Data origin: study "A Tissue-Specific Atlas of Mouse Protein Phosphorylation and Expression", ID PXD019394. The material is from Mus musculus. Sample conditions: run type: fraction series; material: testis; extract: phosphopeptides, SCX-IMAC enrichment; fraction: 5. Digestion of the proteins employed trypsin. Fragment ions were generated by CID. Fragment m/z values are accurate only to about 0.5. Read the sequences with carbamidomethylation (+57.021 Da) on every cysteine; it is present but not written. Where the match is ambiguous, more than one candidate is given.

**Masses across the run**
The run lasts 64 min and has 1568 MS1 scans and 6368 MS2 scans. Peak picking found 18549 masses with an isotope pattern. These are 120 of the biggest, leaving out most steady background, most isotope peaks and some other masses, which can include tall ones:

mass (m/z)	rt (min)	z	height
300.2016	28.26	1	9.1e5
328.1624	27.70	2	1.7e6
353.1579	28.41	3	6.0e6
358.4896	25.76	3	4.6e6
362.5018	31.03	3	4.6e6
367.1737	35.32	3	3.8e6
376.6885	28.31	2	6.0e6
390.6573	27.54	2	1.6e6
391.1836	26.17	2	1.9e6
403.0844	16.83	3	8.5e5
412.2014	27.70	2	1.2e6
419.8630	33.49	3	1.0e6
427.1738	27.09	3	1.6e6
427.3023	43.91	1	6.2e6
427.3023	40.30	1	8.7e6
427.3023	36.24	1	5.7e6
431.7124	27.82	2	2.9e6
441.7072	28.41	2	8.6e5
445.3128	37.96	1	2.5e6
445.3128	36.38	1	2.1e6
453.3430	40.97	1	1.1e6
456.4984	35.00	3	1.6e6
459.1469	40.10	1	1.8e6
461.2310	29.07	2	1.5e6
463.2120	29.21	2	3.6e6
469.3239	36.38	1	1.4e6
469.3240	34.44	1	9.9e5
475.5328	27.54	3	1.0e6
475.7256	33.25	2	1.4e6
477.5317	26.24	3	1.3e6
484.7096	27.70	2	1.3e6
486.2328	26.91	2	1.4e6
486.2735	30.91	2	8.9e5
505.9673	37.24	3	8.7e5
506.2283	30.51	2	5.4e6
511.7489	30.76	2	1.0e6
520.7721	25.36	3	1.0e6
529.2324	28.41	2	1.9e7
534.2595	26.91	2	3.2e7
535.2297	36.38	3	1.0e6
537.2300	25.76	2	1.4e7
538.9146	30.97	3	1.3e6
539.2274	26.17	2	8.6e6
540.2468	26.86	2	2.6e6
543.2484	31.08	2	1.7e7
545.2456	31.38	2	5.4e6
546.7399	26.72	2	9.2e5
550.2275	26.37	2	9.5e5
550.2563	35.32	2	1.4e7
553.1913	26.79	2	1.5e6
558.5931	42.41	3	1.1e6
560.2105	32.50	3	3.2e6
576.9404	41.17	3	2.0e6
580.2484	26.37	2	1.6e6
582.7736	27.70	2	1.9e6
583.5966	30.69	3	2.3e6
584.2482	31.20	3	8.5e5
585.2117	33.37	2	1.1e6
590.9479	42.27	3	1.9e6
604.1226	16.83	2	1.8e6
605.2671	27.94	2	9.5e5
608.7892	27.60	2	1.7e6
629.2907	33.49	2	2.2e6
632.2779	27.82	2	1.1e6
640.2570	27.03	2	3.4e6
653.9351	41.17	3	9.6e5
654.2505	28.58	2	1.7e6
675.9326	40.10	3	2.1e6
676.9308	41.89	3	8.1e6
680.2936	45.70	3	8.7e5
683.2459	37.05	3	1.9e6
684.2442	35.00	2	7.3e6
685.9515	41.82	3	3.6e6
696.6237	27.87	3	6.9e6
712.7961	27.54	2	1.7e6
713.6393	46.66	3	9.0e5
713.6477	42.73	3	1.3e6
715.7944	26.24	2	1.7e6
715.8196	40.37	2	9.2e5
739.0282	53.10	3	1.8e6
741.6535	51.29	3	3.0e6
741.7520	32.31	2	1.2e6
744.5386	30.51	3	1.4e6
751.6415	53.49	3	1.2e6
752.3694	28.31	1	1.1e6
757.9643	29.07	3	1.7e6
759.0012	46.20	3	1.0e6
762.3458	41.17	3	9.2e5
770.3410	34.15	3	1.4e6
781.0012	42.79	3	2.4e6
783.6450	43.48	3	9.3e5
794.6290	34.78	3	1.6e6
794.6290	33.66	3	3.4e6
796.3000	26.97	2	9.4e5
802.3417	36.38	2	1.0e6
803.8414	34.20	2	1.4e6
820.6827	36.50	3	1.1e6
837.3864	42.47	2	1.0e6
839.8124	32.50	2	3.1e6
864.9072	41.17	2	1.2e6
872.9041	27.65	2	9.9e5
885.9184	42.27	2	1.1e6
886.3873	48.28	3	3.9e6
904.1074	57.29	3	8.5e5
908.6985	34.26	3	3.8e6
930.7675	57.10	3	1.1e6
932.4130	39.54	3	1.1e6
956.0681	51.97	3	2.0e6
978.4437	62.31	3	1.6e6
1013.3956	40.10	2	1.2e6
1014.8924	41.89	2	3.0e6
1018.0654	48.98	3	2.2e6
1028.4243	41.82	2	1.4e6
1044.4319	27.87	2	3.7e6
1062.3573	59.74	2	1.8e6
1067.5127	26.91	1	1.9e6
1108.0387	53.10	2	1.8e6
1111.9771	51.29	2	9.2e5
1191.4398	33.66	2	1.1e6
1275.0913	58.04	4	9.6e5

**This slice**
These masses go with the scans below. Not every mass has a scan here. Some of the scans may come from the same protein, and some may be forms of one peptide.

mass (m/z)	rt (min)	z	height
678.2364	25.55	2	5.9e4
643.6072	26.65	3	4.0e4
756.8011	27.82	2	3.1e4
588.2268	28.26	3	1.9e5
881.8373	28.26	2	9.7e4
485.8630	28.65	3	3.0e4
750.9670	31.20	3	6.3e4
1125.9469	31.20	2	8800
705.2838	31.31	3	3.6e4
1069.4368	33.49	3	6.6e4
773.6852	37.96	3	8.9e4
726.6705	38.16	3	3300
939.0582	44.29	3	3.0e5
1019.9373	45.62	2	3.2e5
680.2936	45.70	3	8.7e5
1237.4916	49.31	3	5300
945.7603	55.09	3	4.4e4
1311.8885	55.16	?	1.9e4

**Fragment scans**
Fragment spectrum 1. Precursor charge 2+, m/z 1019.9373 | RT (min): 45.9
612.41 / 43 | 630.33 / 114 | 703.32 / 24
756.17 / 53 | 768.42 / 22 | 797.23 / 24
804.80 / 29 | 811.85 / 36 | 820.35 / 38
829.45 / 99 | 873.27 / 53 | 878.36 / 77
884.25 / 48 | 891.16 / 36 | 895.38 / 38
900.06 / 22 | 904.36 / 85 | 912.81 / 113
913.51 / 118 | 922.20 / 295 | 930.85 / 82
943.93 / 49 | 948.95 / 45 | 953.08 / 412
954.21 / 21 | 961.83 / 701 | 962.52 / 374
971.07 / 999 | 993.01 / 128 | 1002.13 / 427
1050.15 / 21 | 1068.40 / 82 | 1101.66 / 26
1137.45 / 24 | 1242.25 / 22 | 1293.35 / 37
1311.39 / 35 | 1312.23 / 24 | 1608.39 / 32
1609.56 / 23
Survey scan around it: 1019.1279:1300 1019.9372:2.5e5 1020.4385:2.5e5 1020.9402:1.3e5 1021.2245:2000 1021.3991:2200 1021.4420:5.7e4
Proposed sequence: WPFSGKTS(+79.97)PSSS(+79.97)PASLSR, probability 45% or WPFSGKTSPS(+79.97)SS(+79.97)PASLSR, probability 15% or WPFSGKT(+79.97)SPSSS(+79.97)PASLSR, probability 10% or WPFSGKTSPSS(+79.97)S(+79.97)PASLSR, probability 10% or something unlisted, probability 20%
Localization is not certain.
Interpreted peaks for the leading candidate:
630.33: y6
797.23: y7
884.25: y8
1608.39: y15
804.80: y15²⁺
703.32: b6
1242.25: b11
829.45: y16-H3PO4²⁺
1311.39: b12-H3PO4
1068.40: y10 or b9
971.07: precursor-H3PO4²⁺
1312.23: b12-H3PO4 isotope
1609.56: y15 isotope

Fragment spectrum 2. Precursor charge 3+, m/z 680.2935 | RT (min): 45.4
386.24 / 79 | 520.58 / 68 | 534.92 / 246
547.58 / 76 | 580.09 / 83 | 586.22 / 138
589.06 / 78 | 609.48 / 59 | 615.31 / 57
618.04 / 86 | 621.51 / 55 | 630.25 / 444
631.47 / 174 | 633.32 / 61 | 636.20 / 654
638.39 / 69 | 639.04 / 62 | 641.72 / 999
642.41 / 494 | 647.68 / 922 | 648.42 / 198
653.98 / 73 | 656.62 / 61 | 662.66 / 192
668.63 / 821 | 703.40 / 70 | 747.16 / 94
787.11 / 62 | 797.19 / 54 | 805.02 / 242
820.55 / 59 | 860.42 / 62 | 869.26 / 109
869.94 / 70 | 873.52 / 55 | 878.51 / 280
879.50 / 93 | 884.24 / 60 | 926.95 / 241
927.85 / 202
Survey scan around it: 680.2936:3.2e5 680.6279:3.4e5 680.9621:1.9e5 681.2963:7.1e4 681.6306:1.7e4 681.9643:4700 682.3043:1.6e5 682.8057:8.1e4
Proposed sequence: WPFSGKTS(+79.97)PSSS(+79.97)PASLSR, probability 70% or WPFS(+79.97)GKTSPSSS(+79.97)PASLSR, probability 10% or WPFSGKT(+79.97)SPSSS(+79.97)PASLSR, probability 5% or WPFSGKTS(+79.97)PSS(+79.97)SPASLSR, probability 5% or something unlisted, probability 10%
Localization is not certain.
Interpreted peaks for the leading candidate:
630.25: y6
668.63: y12²⁺
805.02: y15²⁺
878.51: y16²⁺
586.22: y16³⁺
926.95: y17²⁺
703.40: b6
656.62: b12-H3PO4²⁺
534.92: y10²⁺ or b9²⁺
647.68: precursor-H3PO4³⁺

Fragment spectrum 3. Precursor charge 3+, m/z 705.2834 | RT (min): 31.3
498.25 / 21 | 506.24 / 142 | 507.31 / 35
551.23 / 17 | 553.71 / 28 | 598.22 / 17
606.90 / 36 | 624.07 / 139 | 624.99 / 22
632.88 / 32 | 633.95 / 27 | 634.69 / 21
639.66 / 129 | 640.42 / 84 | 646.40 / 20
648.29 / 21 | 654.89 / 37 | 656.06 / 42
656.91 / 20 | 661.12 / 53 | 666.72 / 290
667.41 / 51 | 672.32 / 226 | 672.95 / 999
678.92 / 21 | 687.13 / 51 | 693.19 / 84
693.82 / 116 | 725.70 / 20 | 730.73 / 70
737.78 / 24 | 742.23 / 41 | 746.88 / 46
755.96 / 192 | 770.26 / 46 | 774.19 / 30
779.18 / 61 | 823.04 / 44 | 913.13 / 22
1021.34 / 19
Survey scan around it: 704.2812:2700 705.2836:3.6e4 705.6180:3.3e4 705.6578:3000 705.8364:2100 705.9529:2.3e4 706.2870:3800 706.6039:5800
Proposed sequence: (-17.03)-QSPSSSPTHERS(+79.97)PS(+79.97)PSFR, probability 65% or (-17.03)-QSPSSSPT(+79.97)HERSPS(+79.97)PSFR, probability 10% or something unlisted, probability 25%
Localization is not certain.
Interpreted peaks for the leading candidate:
506.24: y4
770.26: y6
639.66: y16³⁺
1021.34: b10
498.25: y8-H3PO4²⁺
624.07: b12-H3PO4²⁺
755.96: b14-H3PO4²⁺
672.32: y6-H3PO4 or b13-H3PO4²⁺
507.31: y4 isotope

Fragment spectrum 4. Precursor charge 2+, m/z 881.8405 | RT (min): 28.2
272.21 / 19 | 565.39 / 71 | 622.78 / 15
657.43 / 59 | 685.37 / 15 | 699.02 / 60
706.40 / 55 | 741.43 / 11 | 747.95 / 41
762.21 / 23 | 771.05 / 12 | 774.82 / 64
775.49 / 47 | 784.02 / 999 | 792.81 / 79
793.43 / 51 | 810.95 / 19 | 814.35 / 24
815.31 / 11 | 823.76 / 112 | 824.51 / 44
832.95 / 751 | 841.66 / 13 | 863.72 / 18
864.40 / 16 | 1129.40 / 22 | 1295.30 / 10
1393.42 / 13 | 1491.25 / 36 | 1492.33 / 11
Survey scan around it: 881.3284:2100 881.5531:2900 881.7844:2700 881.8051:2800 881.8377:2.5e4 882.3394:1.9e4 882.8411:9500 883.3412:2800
Proposed sequence: LGT(+79.97)S(+79.97)DGEEERQEPR, probability 99%
Interpreted peaks:
272.21: y2
685.37: y5
814.35: y6
1129.40: y9
565.39: y9²⁺
706.40: y11²⁺
1491.25: b12
657.43: y11-H3PO4²⁺
747.95: y12-H3PO4²⁺
832.95: precursor-H3PO4²⁺
815.31: y6 isotope
1492.33: b12 isotope

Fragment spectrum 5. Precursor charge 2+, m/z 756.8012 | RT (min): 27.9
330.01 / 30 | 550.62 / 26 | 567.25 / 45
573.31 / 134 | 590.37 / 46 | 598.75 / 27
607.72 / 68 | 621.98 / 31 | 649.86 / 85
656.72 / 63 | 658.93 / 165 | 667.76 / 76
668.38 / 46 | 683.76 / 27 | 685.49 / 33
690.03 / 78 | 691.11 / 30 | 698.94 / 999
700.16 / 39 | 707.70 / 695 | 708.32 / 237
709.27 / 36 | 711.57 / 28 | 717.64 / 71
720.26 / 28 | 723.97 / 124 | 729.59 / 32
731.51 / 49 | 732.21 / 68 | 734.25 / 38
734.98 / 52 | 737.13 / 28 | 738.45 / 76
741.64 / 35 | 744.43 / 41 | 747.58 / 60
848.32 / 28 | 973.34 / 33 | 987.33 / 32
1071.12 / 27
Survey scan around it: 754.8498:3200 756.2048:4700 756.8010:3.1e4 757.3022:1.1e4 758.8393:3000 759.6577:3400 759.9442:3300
Proposed sequence: no peptide assigned

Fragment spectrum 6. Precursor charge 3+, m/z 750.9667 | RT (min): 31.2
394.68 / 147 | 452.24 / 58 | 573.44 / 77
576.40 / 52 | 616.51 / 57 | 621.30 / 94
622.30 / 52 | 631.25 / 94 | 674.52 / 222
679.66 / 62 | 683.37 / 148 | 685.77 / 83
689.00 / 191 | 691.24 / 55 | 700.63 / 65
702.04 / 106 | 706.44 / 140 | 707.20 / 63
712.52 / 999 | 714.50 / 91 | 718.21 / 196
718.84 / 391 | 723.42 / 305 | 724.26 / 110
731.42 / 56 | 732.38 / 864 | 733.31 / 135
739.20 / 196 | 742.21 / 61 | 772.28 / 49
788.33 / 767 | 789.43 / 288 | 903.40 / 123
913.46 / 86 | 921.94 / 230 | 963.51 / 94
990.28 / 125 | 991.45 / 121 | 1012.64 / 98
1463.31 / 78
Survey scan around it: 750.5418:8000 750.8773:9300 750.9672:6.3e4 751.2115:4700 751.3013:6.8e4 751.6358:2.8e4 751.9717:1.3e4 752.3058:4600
Proposed sequence: VKT(+79.97)PDSS(+79.97)PCESDPDAASSIK, probability 90% or VKTPDS(+79.97)S(+79.97)PCESDPDAASSIK, probability 5%
Localization is not certain.
Interpreted peaks for the leading candidate:
576.40: y6
788.33: y8
394.68: y8²⁺
903.40: y9
452.24: y9²⁺
990.28: y10
689.00: y13²⁺
921.94: y17²⁺
1012.64: y18²⁺
621.30: b5
1463.31: b12
732.38: b12²⁺
679.66: y13-H2O²⁺
963.51: y18-H3PO4²⁺
683.37: b12-H3PO4²⁺
631.25: b10²⁺ or y12-H2O²⁺
723.42: y14-H3PO4²⁺ or b12-H2O²⁺

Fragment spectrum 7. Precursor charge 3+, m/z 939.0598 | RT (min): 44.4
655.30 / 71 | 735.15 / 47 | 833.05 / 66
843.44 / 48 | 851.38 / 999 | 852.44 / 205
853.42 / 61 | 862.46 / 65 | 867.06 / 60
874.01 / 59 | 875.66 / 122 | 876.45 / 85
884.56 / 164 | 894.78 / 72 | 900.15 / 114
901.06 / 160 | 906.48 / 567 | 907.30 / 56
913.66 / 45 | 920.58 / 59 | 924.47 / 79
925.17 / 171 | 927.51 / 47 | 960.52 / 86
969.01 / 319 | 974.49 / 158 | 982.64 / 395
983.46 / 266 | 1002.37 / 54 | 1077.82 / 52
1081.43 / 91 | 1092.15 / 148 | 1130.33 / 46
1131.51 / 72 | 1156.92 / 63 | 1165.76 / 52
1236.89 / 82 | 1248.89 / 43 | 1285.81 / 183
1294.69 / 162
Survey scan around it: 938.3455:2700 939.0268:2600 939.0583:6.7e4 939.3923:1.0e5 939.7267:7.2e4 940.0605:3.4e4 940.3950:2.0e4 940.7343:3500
Proposed sequence: VQEEEEEEEGS(+79.97)NTS(+79.97)KVPVVSEAHL, probability 50% or VQEEEEEEEGS(+79.97)NT(+79.97)SKVPVVSEAHL, probability 20% or VQEEEEEEEGSNT(+79.97)S(+79.97)KVPVVSEAHL, probability 20%
Localization is not certain.
Interpreted peaks for the leading candidate:
655.30: y6
851.38: y8
1294.69: y22²⁺
1002.37: b8
1131.51: b9
735.15: b12²⁺
1130.33: b19²⁺
1092.15: y19-H2O²⁺
884.56: b15-H3PO4²⁺
982.64: b17-H3PO4²⁺ or b16²⁺
906.48: precursor-H3PO4³⁺
852.44: y8 isotope

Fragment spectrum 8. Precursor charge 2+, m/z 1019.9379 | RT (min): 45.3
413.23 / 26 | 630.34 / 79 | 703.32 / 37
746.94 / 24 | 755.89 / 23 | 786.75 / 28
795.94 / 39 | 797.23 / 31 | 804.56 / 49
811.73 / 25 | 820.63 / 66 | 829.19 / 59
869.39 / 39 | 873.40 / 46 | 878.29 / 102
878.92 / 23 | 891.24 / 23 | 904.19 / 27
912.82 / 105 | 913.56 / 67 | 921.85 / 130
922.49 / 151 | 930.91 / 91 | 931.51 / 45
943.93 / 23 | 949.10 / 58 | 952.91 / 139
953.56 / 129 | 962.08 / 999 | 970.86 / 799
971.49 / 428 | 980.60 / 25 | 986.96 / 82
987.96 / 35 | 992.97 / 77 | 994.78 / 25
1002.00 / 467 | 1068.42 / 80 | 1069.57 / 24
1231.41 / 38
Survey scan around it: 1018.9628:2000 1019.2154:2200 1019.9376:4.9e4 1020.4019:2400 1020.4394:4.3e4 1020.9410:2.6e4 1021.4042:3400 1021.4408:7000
Proposed sequence: WPFSGKTS(+79.97)PSSS(+79.97)PASLSR, probability 35% or WPFSGKTSPSS(+79.97)S(+79.97)PASLSR, probability 10% or WPFSGKTSPS(+79.97)SS(+79.97)PASLSR, probability 10% or something unlisted, probability 45%
Localization is not certain.
Interpreted peaks for the leading candidate:
630.34: y6
797.23: y7
703.32: b6
804.56: b7
755.89: y15-H3PO4²⁺
413.23: b3-H2O
878.29: y16²⁺ or y17-H3PO4²⁺
953.56: b8-H2O or y9-H2O
970.86: precursor-H3PO4²⁺

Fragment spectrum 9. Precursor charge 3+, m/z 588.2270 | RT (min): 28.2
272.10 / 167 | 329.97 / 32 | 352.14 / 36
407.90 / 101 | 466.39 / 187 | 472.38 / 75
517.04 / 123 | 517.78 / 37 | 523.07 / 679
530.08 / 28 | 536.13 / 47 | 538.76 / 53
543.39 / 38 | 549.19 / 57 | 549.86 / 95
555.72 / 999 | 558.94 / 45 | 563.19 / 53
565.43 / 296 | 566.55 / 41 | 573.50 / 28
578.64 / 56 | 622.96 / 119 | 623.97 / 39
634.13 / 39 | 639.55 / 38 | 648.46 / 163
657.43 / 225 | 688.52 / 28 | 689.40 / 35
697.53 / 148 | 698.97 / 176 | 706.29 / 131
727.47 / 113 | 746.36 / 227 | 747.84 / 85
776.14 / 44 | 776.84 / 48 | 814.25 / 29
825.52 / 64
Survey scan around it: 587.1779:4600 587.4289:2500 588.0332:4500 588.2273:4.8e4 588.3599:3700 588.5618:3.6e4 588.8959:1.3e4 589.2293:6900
Same neutral mass as scan 4, at another charge and at about the same time. The peaks in common include scan 4's y2, y9²⁺ and y11²⁺.
Proposed sequence: LGT(+79.97)S(+79.97)DGEEERQEPR, probability 99%
Interpreted peaks:
272.10: y2
407.90: y6²⁺
472.38: y7²⁺
565.43: y9²⁺
622.96: y10²⁺
706.29: y11²⁺
825.52: y13²⁺
352.14: b3
634.13: b5
746.36: b12²⁺
657.43: y11-H3PO4²⁺
747.84: y12-H3PO4²⁺
536.13: b5-H3PO4
466.39: b8-H2O²⁺
697.53: b12-H3PO4²⁺ or y11-H2O²⁺
555.72: precursor-H3PO4³⁺

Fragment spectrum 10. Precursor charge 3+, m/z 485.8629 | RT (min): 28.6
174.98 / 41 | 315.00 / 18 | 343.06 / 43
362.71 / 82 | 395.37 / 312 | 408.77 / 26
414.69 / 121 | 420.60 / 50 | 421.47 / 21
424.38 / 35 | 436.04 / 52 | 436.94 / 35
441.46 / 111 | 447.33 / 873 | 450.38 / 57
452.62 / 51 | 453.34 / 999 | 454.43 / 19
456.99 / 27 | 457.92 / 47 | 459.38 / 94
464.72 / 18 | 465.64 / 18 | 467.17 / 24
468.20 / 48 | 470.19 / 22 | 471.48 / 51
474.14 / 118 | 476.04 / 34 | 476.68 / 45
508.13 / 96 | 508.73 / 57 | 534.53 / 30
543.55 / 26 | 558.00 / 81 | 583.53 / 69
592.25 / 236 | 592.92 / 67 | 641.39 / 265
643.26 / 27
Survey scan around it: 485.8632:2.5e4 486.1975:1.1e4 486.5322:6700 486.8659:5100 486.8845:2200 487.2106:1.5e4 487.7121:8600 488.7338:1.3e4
Proposed sequence: SSS(+79.97)VTSIDKES(+79.97)R, probability 50% or SSS(+79.97)VTS(+79.97)IDKESR, probability 25% or S(+79.97)SSVTSIDKES(+79.97)R, probability 5% or S(+79.97)SSVTS(+79.97)IDKESR, probability 5%
Localization is not certain.
Interpreted peaks for the leading candidate:
457.92: y7²⁺
508.13: y8²⁺
441.46: b4
408.77: y7-H3PO4²⁺
459.38: y8-H3PO4²⁺
362.71: b7-H2O²⁺
558.00: b10²⁺ or y9²⁺
592.25: b11-H3PO4²⁺ or y10-H3PO4²⁺
641.39: y10²⁺ or b11²⁺
453.34: precursor-H3PO4³⁺

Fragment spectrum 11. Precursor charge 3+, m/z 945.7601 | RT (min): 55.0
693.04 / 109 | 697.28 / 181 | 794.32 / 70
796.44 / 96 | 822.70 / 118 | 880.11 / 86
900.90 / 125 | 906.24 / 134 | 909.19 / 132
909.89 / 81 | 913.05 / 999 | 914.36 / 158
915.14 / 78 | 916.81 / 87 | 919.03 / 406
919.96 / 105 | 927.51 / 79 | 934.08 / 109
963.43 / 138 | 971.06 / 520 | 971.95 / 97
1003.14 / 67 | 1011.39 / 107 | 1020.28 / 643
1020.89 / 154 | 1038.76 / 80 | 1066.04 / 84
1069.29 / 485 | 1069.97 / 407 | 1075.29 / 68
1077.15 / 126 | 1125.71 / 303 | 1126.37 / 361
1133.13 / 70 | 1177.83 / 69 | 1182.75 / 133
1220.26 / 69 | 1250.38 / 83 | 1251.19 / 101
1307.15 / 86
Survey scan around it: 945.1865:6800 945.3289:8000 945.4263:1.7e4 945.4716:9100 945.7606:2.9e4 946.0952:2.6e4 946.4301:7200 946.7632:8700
Proposed sequence: LEDLLIVIS(+79.97)DS(+79.97)DGEETKEENGLQK with an M+1 precursor, probability 45% or LEDLLIVIS(+79.97)DSDGEET(+79.97)KEENGLQK with an M+1 precursor, probability 25% or LEDLLIVISDS(+79.97)DGEET(+79.97)KEENGLQK with an M+1 precursor, probability 15% or something unlisted, probability 15%
Localization is not certain.
Interpreted peaks for the leading candidate:
822.70: y14²⁺
880.11: y15²⁺
963.43: y16²⁺
1069.29: y18²⁺
1126.37: y19²⁺
1182.75: y20²⁺
697.28: b6
796.44: b7
927.51: y8-H2O
914.36: y16-H3PO4²⁺
971.06: y17-H3PO4²⁺
1077.15: y19-H3PO4²⁺
1020.28: y17²⁺ or y18-H3PO4²⁺
913.05: precursor-H3PO4³⁺

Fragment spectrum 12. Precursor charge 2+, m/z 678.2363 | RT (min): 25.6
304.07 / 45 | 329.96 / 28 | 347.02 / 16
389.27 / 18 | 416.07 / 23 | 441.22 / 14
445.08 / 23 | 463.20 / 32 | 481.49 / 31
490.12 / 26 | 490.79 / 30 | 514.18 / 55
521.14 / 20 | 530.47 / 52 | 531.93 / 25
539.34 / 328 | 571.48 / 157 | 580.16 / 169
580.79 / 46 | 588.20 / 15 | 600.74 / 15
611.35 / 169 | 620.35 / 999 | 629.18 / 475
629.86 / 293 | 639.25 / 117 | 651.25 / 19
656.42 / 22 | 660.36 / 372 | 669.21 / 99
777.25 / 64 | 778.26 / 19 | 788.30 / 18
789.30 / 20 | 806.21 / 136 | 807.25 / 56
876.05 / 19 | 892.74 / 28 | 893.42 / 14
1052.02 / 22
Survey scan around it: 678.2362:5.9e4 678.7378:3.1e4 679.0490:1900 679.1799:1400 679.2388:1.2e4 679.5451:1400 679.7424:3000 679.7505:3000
Proposed sequence: (-17.03)-QS(+79.97)PSSS(+79.97)PTHER, probability 95%
Interpreted peaks:
304.07: y2
441.22: y3
639.25: y5
806.21: y6
539.34: y9²⁺
463.20: b4
490.12: y9-H3PO4²⁺
445.08: b4-H2O
531.93: b5-H2O
629.18: precursor-H3PO4²⁺
669.21: precursor-H2O²⁺
807.25: y6 isotope

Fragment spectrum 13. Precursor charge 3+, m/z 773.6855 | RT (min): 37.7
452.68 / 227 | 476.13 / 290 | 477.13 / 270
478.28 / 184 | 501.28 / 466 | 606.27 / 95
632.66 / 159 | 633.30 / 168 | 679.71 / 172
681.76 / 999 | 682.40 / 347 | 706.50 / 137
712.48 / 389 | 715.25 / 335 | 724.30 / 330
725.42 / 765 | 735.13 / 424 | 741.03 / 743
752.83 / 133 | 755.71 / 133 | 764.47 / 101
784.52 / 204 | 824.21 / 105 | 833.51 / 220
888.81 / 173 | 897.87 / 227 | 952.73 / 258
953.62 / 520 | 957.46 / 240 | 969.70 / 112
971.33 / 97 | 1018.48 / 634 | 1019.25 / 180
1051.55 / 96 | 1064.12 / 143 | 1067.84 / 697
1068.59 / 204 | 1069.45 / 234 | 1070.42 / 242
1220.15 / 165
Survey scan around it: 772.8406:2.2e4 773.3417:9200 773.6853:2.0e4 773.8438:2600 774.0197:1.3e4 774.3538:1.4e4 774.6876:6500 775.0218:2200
Proposed sequence: ALVIQESESPPS(+79.97)PPPS(+79.97)PDRR, probability 99%
Interpreted peaks:
501.28: y8²⁺
633.30: y10²⁺
681.76: y11²⁺
725.42: y12²⁺
833.51: y14²⁺
897.87: y15²⁺
1018.48: y17²⁺
1067.84: y18²⁺
712.48: y18³⁺
957.46: b9
1070.42: y9-H3PO4
784.52: y14-H3PO4²⁺
969.70: y17-H3PO4²⁺
1064.12: b19-H2O²⁺
452.68: y7²⁺ or y8-H3PO4²⁺
741.03: precursor-H3PO4³⁺

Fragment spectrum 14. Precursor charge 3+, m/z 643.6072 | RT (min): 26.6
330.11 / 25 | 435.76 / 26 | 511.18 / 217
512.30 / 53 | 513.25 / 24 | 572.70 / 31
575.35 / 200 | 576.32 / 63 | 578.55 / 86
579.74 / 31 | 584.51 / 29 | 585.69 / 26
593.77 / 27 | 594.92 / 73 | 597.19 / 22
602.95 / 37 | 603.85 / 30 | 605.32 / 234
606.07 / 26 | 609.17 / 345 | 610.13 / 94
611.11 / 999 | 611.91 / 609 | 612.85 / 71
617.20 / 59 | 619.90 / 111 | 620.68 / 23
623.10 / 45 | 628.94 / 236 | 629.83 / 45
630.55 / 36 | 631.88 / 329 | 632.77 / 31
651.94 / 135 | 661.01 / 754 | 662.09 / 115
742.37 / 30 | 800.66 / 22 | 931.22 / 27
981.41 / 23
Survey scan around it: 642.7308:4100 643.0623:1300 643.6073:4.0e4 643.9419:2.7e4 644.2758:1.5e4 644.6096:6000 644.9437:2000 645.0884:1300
Proposed sequence: (-17.03)-QCRT(+79.97)PPQQKS(+79.97)PTTTR, probability 90%
Interpreted peaks:
575.35: y5
435.76: y7²⁺
661.01: y11²⁺
609.17: b4
931.22: b7
651.94: y11-H2O²⁺
511.18: b4-H3PO4
628.94: b10-H3PO4²⁺
611.11: precursor-H3PO4³⁺
512.30: b4-H3PO4 isotope
576.32: y5 isotope
610.13: b4 isotope

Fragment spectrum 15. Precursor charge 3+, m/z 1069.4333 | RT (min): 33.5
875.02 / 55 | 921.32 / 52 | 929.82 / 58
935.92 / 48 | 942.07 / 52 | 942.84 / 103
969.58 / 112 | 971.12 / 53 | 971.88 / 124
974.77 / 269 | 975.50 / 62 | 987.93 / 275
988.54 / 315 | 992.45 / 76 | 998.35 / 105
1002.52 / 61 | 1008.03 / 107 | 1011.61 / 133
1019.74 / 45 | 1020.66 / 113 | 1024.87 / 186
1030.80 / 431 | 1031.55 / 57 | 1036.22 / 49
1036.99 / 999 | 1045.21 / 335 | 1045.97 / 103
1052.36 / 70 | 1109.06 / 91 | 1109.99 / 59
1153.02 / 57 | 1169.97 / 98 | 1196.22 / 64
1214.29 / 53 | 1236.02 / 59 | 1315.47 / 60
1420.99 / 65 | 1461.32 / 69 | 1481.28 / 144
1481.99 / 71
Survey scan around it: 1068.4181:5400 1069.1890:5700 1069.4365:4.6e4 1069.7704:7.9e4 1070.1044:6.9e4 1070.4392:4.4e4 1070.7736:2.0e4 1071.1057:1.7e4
Proposed sequence: ALT(+79.97)PDSAS(+79.97)SGANPESQEDAETPAKEDSDVK, probability 25% or ALT(+79.97)PDSASS(+79.97)GANPESQEDAETPAKEDSDVK, probability 25% or ALT(+79.97)PDS(+79.97)ASSGANPESQEDAETPAKEDSDVK, probability 20% or ALTPDS(+79.97)AS(+79.97)SGANPESQEDAETPAKEDSDVK, probability 5% or something unlisted, probability 25%
Localization is not certain.
Interpreted peaks for the leading candidate:
988.54: y9
875.02: y16²⁺
987.93: y18²⁺
1045.21: y19²⁺
1109.06: y21²⁺
1236.02: y23²⁺
1420.99: y27²⁺
1481.28: b28²⁺
1481.99: b29-H3PO4²⁺
1036.99: precursor-H3PO4³⁺

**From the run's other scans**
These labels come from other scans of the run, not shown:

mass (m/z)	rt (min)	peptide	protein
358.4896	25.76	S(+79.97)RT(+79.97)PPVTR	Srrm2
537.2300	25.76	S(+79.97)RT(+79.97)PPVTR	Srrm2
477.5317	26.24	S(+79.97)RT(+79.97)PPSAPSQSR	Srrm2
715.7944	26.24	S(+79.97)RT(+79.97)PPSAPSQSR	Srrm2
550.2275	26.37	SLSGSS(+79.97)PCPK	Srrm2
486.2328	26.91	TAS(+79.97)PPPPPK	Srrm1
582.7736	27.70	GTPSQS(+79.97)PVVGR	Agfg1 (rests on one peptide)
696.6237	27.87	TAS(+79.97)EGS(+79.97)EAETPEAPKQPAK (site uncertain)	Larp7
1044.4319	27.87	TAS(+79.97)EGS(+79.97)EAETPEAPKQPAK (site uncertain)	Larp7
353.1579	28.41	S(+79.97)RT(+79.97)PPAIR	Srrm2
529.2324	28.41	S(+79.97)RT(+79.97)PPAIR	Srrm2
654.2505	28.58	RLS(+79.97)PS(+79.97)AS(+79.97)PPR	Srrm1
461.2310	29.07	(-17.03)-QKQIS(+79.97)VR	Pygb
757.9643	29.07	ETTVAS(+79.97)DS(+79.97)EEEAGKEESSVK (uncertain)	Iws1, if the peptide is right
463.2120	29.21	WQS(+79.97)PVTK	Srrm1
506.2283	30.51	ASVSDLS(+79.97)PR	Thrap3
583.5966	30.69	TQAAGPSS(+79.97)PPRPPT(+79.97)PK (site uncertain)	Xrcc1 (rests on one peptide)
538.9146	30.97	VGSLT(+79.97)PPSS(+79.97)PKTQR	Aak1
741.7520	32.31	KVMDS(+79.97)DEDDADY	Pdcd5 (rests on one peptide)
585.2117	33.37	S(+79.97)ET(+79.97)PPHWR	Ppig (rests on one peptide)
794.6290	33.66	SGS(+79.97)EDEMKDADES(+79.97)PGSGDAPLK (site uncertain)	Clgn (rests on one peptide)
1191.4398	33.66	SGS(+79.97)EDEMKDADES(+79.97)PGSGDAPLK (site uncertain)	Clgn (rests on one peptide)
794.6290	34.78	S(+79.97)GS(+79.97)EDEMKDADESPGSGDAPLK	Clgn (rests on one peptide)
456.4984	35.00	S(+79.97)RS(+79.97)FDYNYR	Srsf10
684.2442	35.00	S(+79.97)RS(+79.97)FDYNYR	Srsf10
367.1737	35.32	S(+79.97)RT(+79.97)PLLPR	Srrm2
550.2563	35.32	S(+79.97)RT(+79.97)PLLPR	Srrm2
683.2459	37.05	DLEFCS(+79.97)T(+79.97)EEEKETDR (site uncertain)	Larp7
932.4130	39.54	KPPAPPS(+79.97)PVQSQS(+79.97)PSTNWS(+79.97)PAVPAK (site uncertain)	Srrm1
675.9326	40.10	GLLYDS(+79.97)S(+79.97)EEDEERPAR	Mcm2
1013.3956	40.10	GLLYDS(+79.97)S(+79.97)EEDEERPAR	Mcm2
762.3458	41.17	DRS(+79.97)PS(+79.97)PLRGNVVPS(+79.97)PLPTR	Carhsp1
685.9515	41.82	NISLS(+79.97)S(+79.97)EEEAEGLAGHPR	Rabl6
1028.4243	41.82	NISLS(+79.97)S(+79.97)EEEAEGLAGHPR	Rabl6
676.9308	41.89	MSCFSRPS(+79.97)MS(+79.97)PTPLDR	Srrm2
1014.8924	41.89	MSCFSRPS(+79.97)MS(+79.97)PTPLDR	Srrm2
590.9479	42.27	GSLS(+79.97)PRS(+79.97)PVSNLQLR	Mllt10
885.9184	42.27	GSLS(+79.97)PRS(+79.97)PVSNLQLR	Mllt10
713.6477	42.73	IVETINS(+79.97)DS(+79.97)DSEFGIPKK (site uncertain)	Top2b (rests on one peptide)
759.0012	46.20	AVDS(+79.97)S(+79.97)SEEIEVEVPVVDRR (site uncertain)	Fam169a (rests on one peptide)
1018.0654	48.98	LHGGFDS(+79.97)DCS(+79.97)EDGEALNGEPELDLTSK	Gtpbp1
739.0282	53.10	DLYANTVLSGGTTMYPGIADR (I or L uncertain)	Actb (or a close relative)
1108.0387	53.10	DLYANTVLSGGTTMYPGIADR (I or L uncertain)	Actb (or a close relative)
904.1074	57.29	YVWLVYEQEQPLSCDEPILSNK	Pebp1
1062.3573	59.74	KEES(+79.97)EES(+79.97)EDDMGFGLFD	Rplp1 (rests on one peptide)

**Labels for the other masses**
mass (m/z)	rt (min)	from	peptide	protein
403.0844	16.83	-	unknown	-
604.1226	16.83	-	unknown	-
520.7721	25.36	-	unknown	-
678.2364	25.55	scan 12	(-17.03)-QS(+79.97)PSSS(+79.97)PTHER	Pcyt1a
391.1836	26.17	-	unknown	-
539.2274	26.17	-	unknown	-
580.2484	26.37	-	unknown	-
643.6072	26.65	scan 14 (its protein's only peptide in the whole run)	(-17.03)-QCRT(+79.97)PPQQKS(+79.97)PTTTR	Dennd5b (rests on one peptide)
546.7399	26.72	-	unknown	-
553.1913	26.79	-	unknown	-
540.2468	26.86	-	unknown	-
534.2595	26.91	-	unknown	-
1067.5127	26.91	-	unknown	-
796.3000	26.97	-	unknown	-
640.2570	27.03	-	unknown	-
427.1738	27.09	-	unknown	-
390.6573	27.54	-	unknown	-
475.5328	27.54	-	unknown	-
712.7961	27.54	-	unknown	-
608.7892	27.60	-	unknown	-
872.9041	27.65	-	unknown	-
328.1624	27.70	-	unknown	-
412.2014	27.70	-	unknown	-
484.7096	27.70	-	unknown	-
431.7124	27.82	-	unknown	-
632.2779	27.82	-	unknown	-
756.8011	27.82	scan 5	unknown	-
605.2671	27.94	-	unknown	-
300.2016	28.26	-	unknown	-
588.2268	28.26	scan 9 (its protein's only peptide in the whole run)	LGT(+79.97)S(+79.97)DGEEERQEPR	Trmt10a (rests on one peptide)
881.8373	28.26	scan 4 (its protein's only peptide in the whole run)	LGT(+79.97)S(+79.97)DGEEERQEPR	Trmt10a (rests on one peptide)
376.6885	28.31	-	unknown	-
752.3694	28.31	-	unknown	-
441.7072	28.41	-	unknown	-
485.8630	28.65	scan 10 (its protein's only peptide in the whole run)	SSS(+79.97)VTSIDKES(+79.97)R (site uncertain)	Stxbp5 (rests on one peptide)
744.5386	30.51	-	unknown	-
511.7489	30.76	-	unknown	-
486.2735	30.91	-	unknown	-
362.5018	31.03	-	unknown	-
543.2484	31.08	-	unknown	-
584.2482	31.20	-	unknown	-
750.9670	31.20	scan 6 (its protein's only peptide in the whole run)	VKT(+79.97)PDSS(+79.97)PCESDPDAASSIK (site uncertain)	Talpid3 (rests on one peptide)
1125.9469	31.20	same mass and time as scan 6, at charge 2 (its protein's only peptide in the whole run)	VKT(+79.97)PDSS(+79.97)PCESDPDAASSIK (site uncertain)	Talpid3 (rests on one peptide)
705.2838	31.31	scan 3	(-17.03)-QSPSSSPTHERS(+79.97)PS(+79.97)PSFR (uncertain)	Pcyt1a, if the peptide is right
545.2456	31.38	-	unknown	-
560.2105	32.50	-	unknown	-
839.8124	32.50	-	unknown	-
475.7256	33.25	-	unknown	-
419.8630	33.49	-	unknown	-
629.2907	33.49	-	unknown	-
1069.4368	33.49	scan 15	ALT(+79.97)PDSAS(+79.97)SGANPESQEDAETPAKEDSDVK (only a guess)	Plekho2, if the peptide is right
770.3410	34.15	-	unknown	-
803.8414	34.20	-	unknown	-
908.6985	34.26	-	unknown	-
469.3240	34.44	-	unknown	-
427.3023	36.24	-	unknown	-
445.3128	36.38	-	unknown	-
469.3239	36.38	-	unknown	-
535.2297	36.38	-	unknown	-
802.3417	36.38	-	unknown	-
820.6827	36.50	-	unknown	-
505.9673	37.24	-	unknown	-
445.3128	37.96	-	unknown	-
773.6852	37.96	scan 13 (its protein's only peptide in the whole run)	ALVIQESESPPS(+79.97)PPPS(+79.97)PDRR	Ehmt2 (rests on one peptide)
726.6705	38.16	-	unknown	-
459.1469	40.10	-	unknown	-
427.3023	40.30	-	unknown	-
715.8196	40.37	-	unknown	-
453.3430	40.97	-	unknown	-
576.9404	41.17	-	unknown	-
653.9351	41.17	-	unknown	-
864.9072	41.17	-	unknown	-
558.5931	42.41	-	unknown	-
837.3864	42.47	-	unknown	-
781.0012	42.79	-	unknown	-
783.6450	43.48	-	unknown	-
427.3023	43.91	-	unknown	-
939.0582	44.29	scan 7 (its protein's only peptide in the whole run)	VQEEEEEEEGS(+79.97)NTS(+79.97)KVPVVSEAHL (site uncertain)	Flvcr2 (rests on one peptide)
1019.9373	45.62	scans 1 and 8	WPFSGKTS(+79.97)PSSS(+79.97)PASLSR (site uncertain)	Pcyt1a
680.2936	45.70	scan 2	WPFSGKTS(+79.97)PSSS(+79.97)PASLSR (site uncertain)	Pcyt1a
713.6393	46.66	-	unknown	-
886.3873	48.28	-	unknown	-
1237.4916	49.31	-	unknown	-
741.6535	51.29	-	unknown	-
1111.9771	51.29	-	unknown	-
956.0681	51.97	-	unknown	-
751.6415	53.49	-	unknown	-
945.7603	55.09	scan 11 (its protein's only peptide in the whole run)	LEDLLIVIS(+79.97)DS(+79.97)DGEETKEENGLQK with an M+1 precursor (site uncertain)	Uimc1 (rests on one peptide)
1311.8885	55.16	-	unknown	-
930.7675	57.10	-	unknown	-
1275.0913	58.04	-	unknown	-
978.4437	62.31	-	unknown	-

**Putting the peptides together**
- Scans 1, 2 and 12: 2 peptides of Choline-phosphate cytidylyltransferase A (Pcyt1a, P49586). These scans cover residues 318-328 and 336-353 of its 367 residues. Scans 3 and 8 may belong here too.